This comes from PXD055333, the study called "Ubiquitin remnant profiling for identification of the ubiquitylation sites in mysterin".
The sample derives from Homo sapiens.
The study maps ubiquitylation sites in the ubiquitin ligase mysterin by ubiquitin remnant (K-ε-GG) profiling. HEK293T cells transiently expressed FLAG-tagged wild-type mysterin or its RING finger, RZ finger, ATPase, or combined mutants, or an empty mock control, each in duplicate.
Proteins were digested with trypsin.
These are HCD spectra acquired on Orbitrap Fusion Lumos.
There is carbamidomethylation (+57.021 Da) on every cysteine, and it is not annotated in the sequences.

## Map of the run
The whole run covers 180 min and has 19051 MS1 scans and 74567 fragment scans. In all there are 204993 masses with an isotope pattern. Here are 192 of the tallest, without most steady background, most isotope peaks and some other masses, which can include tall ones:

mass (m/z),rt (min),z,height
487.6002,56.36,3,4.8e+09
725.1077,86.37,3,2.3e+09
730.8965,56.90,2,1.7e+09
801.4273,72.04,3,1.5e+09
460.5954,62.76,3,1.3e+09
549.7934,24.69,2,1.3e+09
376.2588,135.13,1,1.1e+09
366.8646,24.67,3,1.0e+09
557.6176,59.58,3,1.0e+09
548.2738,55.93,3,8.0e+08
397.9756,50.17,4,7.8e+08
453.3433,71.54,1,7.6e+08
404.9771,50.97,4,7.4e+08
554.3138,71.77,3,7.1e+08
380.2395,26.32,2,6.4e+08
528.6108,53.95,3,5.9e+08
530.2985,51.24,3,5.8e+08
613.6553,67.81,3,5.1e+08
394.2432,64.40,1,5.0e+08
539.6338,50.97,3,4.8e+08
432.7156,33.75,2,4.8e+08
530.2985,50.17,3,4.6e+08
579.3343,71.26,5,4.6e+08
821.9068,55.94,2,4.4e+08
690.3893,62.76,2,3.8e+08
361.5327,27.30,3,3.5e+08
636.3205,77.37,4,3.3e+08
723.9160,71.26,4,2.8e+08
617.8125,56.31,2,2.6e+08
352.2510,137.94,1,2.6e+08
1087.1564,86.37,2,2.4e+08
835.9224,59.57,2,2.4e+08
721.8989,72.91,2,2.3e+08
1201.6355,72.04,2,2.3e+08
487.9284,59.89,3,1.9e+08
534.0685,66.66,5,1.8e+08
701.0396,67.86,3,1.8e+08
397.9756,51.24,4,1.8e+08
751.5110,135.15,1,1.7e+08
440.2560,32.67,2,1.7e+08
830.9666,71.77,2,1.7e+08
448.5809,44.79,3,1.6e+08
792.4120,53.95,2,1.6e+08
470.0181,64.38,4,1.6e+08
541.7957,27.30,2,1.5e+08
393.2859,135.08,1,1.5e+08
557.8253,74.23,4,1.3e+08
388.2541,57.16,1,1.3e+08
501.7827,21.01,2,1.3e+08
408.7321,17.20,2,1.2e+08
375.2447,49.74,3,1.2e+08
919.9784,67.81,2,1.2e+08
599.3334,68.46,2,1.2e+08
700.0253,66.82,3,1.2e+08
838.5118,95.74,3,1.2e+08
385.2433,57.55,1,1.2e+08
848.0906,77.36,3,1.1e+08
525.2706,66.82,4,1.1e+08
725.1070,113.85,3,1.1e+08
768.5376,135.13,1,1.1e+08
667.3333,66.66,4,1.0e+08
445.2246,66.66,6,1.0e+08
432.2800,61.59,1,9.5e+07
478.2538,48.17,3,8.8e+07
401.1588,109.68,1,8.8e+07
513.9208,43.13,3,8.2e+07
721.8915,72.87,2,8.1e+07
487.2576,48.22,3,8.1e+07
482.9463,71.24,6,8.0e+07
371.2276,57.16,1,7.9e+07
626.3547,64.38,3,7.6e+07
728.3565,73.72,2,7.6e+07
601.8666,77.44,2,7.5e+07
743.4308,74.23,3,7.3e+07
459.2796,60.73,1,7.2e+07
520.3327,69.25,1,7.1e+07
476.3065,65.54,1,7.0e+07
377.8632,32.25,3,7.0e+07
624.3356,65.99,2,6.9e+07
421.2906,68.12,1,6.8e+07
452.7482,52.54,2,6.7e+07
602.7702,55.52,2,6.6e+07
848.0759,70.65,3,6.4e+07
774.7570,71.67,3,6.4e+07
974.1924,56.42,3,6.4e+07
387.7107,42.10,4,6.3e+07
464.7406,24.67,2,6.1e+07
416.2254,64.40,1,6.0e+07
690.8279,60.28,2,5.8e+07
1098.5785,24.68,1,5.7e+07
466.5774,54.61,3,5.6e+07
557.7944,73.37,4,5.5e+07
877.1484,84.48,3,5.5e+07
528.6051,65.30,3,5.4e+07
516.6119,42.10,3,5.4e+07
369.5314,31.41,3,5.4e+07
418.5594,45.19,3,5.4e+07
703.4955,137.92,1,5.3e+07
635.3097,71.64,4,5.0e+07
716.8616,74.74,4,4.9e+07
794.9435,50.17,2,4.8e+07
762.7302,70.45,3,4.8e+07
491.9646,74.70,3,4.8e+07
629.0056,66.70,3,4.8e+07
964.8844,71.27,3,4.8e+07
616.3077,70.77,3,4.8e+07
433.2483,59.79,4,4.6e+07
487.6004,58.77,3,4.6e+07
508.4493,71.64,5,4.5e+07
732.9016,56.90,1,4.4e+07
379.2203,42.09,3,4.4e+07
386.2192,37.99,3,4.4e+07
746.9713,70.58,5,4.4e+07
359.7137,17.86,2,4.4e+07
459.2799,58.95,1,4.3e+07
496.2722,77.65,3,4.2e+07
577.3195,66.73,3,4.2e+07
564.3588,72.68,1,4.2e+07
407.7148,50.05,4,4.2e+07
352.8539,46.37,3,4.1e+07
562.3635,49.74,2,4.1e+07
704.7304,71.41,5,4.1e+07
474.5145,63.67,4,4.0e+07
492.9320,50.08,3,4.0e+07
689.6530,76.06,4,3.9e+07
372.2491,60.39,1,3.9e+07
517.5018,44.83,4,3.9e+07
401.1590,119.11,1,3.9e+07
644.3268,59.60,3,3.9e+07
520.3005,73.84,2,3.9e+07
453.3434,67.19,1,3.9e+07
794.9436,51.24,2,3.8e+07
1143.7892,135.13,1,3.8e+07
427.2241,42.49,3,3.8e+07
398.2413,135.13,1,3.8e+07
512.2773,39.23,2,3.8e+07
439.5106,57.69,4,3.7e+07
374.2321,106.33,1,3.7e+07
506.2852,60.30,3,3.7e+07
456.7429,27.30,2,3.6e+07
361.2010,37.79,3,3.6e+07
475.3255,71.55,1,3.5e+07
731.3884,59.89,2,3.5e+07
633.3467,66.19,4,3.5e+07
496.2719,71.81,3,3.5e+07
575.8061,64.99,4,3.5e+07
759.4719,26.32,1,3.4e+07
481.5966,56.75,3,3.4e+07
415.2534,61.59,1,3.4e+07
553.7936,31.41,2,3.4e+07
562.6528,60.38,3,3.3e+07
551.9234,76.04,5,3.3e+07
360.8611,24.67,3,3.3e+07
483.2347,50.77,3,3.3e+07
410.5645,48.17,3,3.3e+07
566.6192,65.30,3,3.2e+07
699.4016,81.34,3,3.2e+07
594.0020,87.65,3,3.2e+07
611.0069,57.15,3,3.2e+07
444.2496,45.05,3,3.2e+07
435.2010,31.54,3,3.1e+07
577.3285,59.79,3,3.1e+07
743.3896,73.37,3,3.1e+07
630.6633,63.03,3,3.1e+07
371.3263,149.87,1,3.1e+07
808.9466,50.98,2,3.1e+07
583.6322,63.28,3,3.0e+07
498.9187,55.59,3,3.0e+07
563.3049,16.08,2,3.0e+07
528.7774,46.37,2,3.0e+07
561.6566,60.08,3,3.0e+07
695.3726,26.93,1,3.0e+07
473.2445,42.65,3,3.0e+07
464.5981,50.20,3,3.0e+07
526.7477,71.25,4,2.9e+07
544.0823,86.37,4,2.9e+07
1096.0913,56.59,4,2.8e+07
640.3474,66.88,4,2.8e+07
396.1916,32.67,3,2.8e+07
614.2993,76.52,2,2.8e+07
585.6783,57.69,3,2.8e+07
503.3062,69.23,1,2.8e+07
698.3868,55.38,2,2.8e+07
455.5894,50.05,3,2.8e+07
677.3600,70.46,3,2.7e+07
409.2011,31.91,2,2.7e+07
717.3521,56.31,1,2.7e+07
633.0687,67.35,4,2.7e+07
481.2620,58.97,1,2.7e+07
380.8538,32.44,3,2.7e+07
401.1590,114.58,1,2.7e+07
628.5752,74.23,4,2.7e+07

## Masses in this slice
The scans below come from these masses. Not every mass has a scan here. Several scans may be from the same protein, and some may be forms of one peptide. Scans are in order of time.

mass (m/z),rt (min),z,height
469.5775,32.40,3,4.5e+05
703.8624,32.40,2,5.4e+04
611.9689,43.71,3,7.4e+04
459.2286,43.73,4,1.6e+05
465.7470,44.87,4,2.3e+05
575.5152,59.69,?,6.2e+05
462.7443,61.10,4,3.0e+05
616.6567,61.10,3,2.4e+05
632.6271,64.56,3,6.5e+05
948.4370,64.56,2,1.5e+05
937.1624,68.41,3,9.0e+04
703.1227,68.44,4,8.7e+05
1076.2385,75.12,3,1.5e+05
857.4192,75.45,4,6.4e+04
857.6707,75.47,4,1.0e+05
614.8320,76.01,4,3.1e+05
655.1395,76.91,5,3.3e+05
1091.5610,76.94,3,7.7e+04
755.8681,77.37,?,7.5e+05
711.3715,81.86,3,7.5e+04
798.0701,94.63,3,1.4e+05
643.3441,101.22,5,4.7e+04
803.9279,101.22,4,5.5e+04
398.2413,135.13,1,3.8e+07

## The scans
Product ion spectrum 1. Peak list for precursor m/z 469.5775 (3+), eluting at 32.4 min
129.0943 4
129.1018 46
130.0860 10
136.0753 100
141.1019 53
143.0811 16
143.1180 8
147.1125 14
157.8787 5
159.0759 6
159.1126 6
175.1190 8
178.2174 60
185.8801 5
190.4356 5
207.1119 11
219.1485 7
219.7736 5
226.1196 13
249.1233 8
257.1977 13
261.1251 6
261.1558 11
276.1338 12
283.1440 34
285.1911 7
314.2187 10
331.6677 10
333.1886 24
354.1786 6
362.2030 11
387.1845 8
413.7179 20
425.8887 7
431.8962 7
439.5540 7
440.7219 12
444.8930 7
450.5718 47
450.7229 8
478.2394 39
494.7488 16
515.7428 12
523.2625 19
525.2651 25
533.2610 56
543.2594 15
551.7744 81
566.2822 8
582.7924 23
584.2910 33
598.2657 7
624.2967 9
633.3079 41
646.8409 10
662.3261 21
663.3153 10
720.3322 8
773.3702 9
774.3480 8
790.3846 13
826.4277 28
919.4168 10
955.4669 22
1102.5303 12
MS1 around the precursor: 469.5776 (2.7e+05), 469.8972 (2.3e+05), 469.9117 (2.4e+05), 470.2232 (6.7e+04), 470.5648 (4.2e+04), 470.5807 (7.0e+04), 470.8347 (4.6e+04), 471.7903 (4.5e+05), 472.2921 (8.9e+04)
Peak assignments:
- y_1, 147.1125
- y_2, 261.1558
- y_3, 362.2030
- y_4, 525.2651
- y_5, 662.3261
- y_5++, 331.6677
- y_6, 790.3846
- y_8++, 533.2610
- y_9++, 582.7924
- b_7++, 523.2625
- y_1-H2O, 129.1018
- y_1-NH3, 130.0860
- y_6-NH3++, 387.1845
- y_7-H2O++, 450.7229
- a_2, 314.2187
- Y immonium, 136.0753
Interpretation: K[GG]VFQQHYTNK
Match confidence: 99%

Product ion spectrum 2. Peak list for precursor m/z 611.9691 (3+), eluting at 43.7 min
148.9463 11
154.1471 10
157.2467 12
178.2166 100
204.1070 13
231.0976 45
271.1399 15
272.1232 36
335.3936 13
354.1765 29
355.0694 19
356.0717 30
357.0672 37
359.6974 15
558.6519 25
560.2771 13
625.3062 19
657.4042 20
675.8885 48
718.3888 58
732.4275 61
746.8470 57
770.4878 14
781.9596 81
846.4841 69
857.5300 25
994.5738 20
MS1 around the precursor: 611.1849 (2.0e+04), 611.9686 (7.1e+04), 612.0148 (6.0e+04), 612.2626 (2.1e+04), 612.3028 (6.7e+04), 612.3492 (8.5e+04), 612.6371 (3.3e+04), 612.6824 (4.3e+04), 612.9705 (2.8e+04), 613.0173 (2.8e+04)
Peak assignments:
- y_6, 718.3888
- y_6++, 359.6974
- y_7, 846.4841
- y_11++, 625.3062
- y_13++, 746.8470
Interpretation: VK[GG]NEGGECKPEGLFR
Match confidence: 90%

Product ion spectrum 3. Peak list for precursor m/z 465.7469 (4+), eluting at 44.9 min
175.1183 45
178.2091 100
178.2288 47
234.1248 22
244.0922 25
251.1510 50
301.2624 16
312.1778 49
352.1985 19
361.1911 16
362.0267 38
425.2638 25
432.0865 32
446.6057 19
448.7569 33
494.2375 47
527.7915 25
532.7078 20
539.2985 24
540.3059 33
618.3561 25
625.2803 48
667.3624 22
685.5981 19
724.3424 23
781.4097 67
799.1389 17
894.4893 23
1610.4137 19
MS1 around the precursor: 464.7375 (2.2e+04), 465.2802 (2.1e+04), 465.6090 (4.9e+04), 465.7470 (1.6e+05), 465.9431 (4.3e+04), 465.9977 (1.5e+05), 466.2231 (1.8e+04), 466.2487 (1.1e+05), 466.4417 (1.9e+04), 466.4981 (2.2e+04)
Peak assignments:
- y_1, 175.1183
- y_2, 312.1778
- y_3, 425.2638
- y_4, 539.2985
- y_5, 667.3624
- y_6, 781.4097
- y_7, 894.4893
- y_9++, 618.3561
- b_2, 251.1510
- b_4, 494.2375
- b_5, 625.2803
- b_6, 724.3424
- int DQ, 244.0922
Interpretation: LHDQMVK[GG]INQNLHR
Match confidence: 99%

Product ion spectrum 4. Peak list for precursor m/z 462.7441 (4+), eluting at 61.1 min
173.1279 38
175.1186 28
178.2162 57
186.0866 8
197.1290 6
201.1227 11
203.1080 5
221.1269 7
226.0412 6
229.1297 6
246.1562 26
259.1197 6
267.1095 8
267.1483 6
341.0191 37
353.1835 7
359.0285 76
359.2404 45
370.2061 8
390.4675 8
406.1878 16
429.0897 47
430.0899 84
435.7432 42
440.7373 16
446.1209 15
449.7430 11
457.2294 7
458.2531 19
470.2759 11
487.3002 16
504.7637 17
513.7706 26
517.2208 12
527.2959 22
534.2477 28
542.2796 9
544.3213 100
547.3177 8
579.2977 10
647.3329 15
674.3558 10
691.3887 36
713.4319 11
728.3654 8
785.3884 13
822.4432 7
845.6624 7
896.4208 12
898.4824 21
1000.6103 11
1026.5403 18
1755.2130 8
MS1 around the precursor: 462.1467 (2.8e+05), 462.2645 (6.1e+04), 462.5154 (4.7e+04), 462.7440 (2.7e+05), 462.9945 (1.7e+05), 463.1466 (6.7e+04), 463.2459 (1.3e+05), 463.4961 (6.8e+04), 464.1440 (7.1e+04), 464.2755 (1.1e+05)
Peak assignments:
- y_1, 175.1186
- y_2, 246.1562
- y_3, 359.2404
- y_4, 487.3002
- y_5, 544.3213
- y_6, 691.3887
- y_7, 822.4432
- b_5, 728.3654
- b_6, 785.3884
- b_7, 898.4824
- b_7++, 449.7430
- b_8, 1026.5403
- b_8++, 513.7706
- b_9++, 579.2977
- y_2-NH3, 229.1297
- y_4-NH3, 470.2759
- y_5-NH3, 527.2959
- y_6-NH3, 674.3558
- b_7-H2O++, 440.7373
- b_8-H2O++, 504.7637
- int GQ, 186.0866
- int AGLQ, 370.2061
Interpretation: REK[GG]EAGLQMFGQLAR
Match confidence: 99%

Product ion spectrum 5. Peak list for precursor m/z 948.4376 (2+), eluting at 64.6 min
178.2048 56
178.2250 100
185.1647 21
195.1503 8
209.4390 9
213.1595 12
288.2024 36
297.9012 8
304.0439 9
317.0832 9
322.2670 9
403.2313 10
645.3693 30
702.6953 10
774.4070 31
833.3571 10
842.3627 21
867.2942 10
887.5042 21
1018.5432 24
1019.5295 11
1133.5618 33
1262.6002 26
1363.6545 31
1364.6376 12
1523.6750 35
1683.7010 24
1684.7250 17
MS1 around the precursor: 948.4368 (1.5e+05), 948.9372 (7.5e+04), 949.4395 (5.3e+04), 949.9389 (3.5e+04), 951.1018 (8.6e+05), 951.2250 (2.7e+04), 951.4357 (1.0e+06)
Peak assignments:
- y_2, 288.2024
- y_3, 403.2313
- y_4, 645.3693
- y_5, 774.4070
- y_6, 887.5042
- y_7, 1018.5432
- y_8, 1133.5618
- y_9, 1262.6002
- y_10, 1363.6545
- y_11, 1523.6750
- y_12, 1683.7010
- y_12++, 842.3627
- b_2, 213.1595
- y_12-H2O++, 833.3571
- b_2-H2O, 195.1503
- a_2, 185.1647
Interpretation: VICCTEDMLEK[GG]DLR
Match confidence: 99%

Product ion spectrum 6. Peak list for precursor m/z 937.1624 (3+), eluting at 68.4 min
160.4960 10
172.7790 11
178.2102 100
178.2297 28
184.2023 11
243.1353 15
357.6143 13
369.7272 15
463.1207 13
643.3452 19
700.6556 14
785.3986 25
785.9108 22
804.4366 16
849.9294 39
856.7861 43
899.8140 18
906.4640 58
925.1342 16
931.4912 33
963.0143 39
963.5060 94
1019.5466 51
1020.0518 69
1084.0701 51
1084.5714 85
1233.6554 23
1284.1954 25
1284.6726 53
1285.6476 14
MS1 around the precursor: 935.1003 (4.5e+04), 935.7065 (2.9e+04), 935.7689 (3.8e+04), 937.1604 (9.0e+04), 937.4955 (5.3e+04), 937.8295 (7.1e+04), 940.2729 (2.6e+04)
Peak assignments:
- y_12, 1284.6726
- y_14++, 785.3986
- y_15++, 849.9294
- y_16++, 906.4640
- y_17++, 963.0143
- y_18++, 1019.5466
- y_19++, 1084.0701
- y_21++, 1233.6554
- y_22++, 1284.1954
- b_2, 243.1353
- b_5, 643.3452
- p-NH3+++, 931.4912
- y_18++ isotope, 1020.0518
- y_19++ isotope, 1084.5714
Interpretation: LETGK[GG]EIIIEERPGQELTDVNGVR
Match confidence: 90%

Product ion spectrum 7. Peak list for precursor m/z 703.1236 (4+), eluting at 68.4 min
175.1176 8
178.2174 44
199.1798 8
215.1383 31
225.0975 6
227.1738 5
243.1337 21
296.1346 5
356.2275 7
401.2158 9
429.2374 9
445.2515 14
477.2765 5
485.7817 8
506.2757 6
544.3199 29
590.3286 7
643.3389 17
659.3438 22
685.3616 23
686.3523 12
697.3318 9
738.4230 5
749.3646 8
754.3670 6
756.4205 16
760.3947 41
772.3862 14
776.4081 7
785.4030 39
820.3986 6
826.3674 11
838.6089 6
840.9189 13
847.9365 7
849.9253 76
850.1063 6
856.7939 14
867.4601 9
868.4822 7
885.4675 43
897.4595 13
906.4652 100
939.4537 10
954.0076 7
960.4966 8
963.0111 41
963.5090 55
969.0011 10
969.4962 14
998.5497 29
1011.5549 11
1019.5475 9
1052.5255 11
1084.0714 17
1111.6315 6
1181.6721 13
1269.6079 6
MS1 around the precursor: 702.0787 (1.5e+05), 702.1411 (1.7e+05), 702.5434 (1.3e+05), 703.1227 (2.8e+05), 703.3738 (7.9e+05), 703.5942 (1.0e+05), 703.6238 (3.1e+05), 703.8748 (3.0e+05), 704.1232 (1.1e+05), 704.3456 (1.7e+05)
The same neutral mass as scan 6, at another charge and at about the same time. Recurring here: scan 6's b_2, b_5, y_14++, y_15++, y_16++, y_17++, y_18++ and y_19++.
Peak assignments:
- y_1, 175.1176
- y_4, 445.2515
- y_5, 544.3199
- y_6, 659.3438
- y_7, 760.3947
- y_14++, 785.4030
- y_15++, 849.9253
- y_16++, 906.4652
- y_17++, 963.0111
- y_18++, 1019.5475
- y_19++, 1084.0714
- b_2, 243.1337
- b_5, 643.3389
- b_6, 772.3862
- b_7, 885.4675
- b_8, 998.5497
- b_9, 1111.6315
- b_11++, 685.3616
- b_16++, 969.0011
- y_15-H2O++, 840.9189
- y_16-H2O++, 897.4595
- y_17-H2O++, 954.0076
- b_6-H2O, 754.3670
- b_7-H2O, 867.4601
- b_16-NH3++, 960.4966
- a_2, 215.1383
- int II-CO, 199.1798
- int II, 227.1738
- int TGK[GG], 401.2158
- int LTDV, 429.2374
- y_17++ isotope, 963.5090
- b_16++ isotope, 969.4962
Interpretation: LETGK[GG]EIIIEERPGQELTDVNGVR
Match confidence: 99%

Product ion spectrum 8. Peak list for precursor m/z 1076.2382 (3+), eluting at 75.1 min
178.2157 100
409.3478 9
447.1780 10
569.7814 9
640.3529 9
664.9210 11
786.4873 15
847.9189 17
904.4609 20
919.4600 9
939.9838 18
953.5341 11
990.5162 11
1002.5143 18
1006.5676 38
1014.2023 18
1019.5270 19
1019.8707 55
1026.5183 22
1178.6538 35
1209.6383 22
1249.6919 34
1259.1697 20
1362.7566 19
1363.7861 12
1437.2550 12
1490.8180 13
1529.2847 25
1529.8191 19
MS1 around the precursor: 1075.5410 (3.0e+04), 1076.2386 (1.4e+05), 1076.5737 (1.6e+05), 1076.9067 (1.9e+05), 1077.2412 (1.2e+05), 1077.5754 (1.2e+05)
Peak assignments:
- y_8, 786.4873
- y_10, 1006.5676
- y_12, 1178.6538
- y_13, 1249.6919
- y_14, 1362.7566
- y_16, 1490.8180
Interpretation: VAPSGGK[GG]VTVLTHCNTGALATAGYGTALGVIR
Match confidence: 60%

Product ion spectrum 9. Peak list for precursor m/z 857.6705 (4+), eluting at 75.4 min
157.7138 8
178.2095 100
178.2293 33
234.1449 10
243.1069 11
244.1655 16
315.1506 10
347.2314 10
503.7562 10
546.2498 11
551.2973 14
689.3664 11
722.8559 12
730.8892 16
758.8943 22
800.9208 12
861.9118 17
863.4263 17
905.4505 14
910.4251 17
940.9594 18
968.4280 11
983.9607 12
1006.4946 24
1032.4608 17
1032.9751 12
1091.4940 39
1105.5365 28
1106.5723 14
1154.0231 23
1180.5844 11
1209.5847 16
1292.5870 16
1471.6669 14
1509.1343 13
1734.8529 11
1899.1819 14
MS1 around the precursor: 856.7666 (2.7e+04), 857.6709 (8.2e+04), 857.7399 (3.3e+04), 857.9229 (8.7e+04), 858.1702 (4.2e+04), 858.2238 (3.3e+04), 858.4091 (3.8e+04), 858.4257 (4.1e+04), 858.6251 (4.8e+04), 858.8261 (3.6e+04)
Peak assignments:
- y_2, 234.1449
- y_3, 347.2314
- y_10, 1091.4940
- y_10++, 546.2498
- y_12, 1292.5870
- y_15++, 861.9118
- y_17++, 983.9607
- b_9, 1006.4946
- b_9++, 503.7562
- b_13++, 730.8892
Interpretation: TSEPLHNVQVLNQMITSK[GG]SNPGNNMACISK as its M+1 isotope
Match confidence: 60%

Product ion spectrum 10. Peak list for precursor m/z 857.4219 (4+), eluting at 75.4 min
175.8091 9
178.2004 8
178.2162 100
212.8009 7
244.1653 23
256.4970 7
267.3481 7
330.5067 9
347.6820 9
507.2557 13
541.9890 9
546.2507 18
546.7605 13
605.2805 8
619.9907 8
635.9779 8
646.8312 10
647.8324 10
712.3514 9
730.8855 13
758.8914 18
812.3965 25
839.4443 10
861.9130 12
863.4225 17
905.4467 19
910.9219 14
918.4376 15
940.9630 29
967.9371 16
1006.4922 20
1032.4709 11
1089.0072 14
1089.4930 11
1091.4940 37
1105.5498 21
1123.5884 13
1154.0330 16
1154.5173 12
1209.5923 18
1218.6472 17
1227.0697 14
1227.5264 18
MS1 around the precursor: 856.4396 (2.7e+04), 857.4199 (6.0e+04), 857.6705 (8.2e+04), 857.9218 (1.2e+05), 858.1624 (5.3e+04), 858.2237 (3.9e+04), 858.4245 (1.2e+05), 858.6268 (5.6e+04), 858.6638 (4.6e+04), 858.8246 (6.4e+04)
Peak assignments:
- y_4, 507.2557
- y_10, 1091.4940
- y_10++, 546.2507
- y_16++, 918.4376
- b_9, 1006.4922
- b_10, 1105.5498
- b_11, 1218.6472
- b_13++, 730.8855
Interpretation: TSEPLHNVQVLNQMITSK[GG]SNPGNNMACISK
Match confidence: 90%

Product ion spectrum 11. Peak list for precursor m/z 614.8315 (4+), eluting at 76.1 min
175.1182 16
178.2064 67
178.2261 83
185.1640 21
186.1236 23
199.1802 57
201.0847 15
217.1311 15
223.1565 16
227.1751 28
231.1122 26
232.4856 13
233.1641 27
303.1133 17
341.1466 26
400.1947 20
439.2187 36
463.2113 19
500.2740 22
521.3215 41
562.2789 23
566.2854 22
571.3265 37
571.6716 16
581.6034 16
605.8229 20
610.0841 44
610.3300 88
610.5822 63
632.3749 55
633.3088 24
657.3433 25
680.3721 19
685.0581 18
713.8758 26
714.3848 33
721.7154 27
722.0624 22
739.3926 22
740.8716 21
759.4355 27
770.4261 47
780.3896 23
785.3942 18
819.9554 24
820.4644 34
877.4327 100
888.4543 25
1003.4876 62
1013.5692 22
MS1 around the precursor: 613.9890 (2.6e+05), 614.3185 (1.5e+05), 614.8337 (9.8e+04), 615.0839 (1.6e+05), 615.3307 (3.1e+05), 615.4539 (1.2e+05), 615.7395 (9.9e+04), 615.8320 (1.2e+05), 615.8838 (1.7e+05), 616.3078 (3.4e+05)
Peak assignments:
- y_1, 175.1182
- y_3, 463.2113
- y_4, 562.2789
- y_5, 633.3088
- y_6, 780.3896
- y_7, 877.4327
- y_7++, 439.2187
- b_8, 1013.5692
- p-H2O++++, 610.3300
- p-NH3++++, 610.5822
- int PEN, 341.1466
- int KEEI, 500.2740
Interpretation: AKEEITK[GG]VPENLLPFAVQCR
Match confidence: 60%
Alternative assignments: AK[GG]EEITKVPENLLPFAVQCR 30%
Same sequence; the site is what is uncertain.

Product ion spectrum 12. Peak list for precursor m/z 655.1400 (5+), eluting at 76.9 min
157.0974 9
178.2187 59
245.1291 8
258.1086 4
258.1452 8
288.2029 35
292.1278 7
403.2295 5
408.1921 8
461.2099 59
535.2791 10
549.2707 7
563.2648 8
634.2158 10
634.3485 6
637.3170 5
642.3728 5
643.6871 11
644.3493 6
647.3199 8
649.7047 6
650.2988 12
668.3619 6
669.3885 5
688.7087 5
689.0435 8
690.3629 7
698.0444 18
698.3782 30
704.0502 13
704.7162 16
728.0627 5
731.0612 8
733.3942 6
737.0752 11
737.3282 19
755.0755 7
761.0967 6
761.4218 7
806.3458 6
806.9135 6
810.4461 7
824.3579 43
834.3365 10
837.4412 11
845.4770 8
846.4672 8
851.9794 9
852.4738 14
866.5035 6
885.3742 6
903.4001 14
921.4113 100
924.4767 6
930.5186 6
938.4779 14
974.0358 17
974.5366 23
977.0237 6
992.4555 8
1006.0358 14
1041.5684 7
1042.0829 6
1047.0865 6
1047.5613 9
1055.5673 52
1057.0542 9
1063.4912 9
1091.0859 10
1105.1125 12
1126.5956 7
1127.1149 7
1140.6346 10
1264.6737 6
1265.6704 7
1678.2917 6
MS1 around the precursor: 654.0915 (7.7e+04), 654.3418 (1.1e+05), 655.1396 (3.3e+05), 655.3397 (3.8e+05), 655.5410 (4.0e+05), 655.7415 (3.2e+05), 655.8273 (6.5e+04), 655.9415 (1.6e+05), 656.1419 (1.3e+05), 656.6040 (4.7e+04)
Peak assignments:
- y_2, 288.2029
- y_3, 403.2295
- y_4, 563.2648
- y_5, 650.2988
- y_6, 737.3282
- y_7, 824.3579
- y_8, 921.4113
- y_8++, 461.2099
- y_9, 992.4555
- y_10, 1063.4912
- b_2, 157.0974
- b_3, 258.1452
- b_5, 549.2707
- b_7, 733.3942
- b_8, 846.4672
- b_15++, 851.9794
- b_17++, 974.0358
- b_18++, 1055.5673
- b_18+++, 704.0502
- b_19++, 1105.1125
- b_19+++, 737.0752
- b_20++, 1140.6346
- y_7-H2O, 806.3458
- y_8-H2O, 903.4001
- b_6-H2O, 644.3493
- int PF, 245.1291
- int PFY, 408.1921
- int PSSSCD, 634.2158
- b_15++ isotope, 852.4738
- b_17++ isotope, 974.5366
Interpretation: VGTYQLAIVAK[GG]HHGIPFYVAAPSSSCDLR
Match confidence: 99%

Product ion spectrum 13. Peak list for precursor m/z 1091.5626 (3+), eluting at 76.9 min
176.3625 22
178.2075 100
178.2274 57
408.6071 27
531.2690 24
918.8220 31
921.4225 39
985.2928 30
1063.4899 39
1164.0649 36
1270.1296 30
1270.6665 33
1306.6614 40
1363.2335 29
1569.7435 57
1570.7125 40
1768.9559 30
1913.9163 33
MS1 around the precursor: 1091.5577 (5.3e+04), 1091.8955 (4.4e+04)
Peak assignments:
- y_8, 921.4225
- y_10, 1063.4899
- y_14, 1569.7435
- y_20++, 1164.0649
- y_22++, 1270.1296
Interpretation: VGTYQLAIVAK[GG]HHGIPFYVAAPSSSCDLR as its M+1 isotope
Match confidence: 60%

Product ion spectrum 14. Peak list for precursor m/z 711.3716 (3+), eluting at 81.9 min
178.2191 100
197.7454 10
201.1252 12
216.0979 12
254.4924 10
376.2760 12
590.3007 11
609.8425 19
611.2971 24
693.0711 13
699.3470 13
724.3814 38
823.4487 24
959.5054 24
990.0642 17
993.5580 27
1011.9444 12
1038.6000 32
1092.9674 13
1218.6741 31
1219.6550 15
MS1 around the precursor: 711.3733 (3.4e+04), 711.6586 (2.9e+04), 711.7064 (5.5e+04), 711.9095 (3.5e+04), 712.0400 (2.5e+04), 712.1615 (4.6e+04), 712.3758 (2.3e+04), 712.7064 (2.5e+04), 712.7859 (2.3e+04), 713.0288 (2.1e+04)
Peak assignments:
- y_5, 611.2971
- y_6, 724.3814
- y_7, 823.4487
- y_9, 993.5580
- y_11, 1218.6741
- y_11++, 609.8425
- b_2, 216.0979
- int PEK[GG]VM, 699.3470
Interpretation: NTPEK[GG]VMPQGLVISFAMR
Match confidence: 90%

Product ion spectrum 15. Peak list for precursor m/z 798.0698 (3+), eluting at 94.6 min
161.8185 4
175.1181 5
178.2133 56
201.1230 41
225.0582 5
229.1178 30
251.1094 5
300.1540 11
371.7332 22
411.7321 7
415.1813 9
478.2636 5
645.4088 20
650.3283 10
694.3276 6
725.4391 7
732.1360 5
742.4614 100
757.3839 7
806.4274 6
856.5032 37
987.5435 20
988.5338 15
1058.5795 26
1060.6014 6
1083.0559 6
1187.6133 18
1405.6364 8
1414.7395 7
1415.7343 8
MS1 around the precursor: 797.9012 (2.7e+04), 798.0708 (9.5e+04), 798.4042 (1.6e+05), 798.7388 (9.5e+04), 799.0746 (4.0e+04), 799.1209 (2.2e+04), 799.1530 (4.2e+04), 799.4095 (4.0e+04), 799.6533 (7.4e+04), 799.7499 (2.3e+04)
Peak assignments:
- y_1, 175.1181
- y_5, 645.4088
- y_6, 742.4614
- y_6++, 371.7332
- y_7, 856.5032
- y_8, 987.5435
- y_9, 1058.5795
- y_10, 1187.6133
- y_12, 1414.7395
- b_2, 229.1178
- b_3, 300.1540
- b_4, 415.1813
- b_12, 1405.6364
- y_6-NH3, 725.4391
- b_12-H2O++, 694.3276
- a_2, 201.1230
- y_12 isotope, 1415.7343
Interpretation: DLADYASK[GG]NLEAMNPPLFLR
Match confidence: 99%

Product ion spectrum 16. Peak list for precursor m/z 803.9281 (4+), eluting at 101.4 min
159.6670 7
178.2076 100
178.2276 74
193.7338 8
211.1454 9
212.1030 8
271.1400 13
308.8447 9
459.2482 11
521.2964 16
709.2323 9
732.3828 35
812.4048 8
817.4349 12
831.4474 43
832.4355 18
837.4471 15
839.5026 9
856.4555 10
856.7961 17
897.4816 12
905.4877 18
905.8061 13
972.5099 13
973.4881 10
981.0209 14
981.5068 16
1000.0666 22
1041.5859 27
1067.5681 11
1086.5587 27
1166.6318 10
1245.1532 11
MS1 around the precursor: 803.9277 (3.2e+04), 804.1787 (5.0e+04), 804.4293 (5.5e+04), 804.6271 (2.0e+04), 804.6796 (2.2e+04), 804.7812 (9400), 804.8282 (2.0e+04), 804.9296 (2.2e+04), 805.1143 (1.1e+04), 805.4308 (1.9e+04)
Peak assignments:
- y_3, 459.2482
- y_6, 732.3828
- y_7, 831.4474
- y_9, 1041.5859
- y_9++, 521.2964
- y_17++, 972.5099
- y_24+++, 905.8061
- b_7, 839.5026
- b_17++, 981.0209
- b_19++, 1086.5587
- b_23+++, 856.7961
Interpretation: AK[GG]LAEVLEAVMPHLDQTPNPLVSSVFHR
Match confidence: 90%

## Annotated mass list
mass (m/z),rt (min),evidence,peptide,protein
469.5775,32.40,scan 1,K[GG]VFQQHYTNK,BUB1
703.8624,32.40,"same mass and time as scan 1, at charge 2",K[GG]VFQQHYTNK,BUB1
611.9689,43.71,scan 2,VK[GG]NEGGECKPEGLFR,BUB1
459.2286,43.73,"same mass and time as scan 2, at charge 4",VK[GG]NEGGECKPEGLFR,BUB1
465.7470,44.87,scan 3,LHDQMVK[GG]INQNLHR,UBE4A
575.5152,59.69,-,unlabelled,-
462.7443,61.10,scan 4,REK[GG]EAGLQMFGQLAR,UBE4A
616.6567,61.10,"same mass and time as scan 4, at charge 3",REK[GG]EAGLQMFGQLAR,UBE4A
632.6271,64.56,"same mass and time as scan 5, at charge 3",VICCTEDMLEK[GG]DLR,MRI1
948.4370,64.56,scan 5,VICCTEDMLEK[GG]DLR,MRI1
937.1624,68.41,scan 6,LETGK[GG]EIIIEERPGQELTDVNGVR,MRI1
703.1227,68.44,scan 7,LETGK[GG]EIIIEERPGQELTDVNGVR,MRI1
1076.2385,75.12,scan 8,VAPSGGK[GG]VTVLTHCNTGALATAGYGTALGVIR (uncertain),"MRI1, if the peptide is right"
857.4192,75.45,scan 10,TSEPLHNVQVLNQMITSK[GG]SNPGNNMACISK,BUB1
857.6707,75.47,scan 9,TSEPLHNVQVLNQMITSK[GG]SNPGNNMACISK as its M+1 isotope (uncertain),"BUB1, if the peptide is right"
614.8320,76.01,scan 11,AKEEITK[GG]VPENLLPFAVQCR (site uncertain),UBE4A
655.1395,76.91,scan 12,VGTYQLAIVAK[GG]HHGIPFYVAAPSSSCDLR,MRI1
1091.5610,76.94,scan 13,VGTYQLAIVAK[GG]HHGIPFYVAAPSSSCDLR as its M+1 isotope (uncertain),"MRI1, if the peptide is right"
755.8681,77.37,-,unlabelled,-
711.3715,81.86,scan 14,NTPEK[GG]VMPQGLVISFAMR,BUB1
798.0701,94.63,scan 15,DLADYASK[GG]NLEAMNPPLFLR,UBE4A
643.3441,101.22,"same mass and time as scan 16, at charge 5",AK[GG]LAEVLEAVMPHLDQTPNPLVSSVFHR,UBE4A
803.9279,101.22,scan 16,AK[GG]LAEVLEAVMPHLDQTPNPLVSSVFHR,UBE4A
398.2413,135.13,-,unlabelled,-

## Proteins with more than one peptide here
- Scans 1, 2, 10 and 14: 4 peptides of Mitotic checkpoint serine/threonine-protein kinase BUB1 (BUB1, O43683). These scans cover residues 158-187, 883-900, 1006-1020 and 1056-1065 of its 1085 residues. Scan 9 may belong here too.
- Scans 3, 4, 11, 15 and 16: 5 peptides of Ubiquitin conjugation factor E4 A (UBE4A, Q14139). These scans cover residues 184-203, 525-538, 678-705, 767-786 and 830-844 of its 1066 residues.
- Scans 5, 6, 7 and 12: 3 peptides of Methylthioribose-1-phosphate isomerase (MRI1, Q9BV20). These scans cover residues 125-138 and 260-312 of its 369 residues. Scans 8 and 13 may belong here too.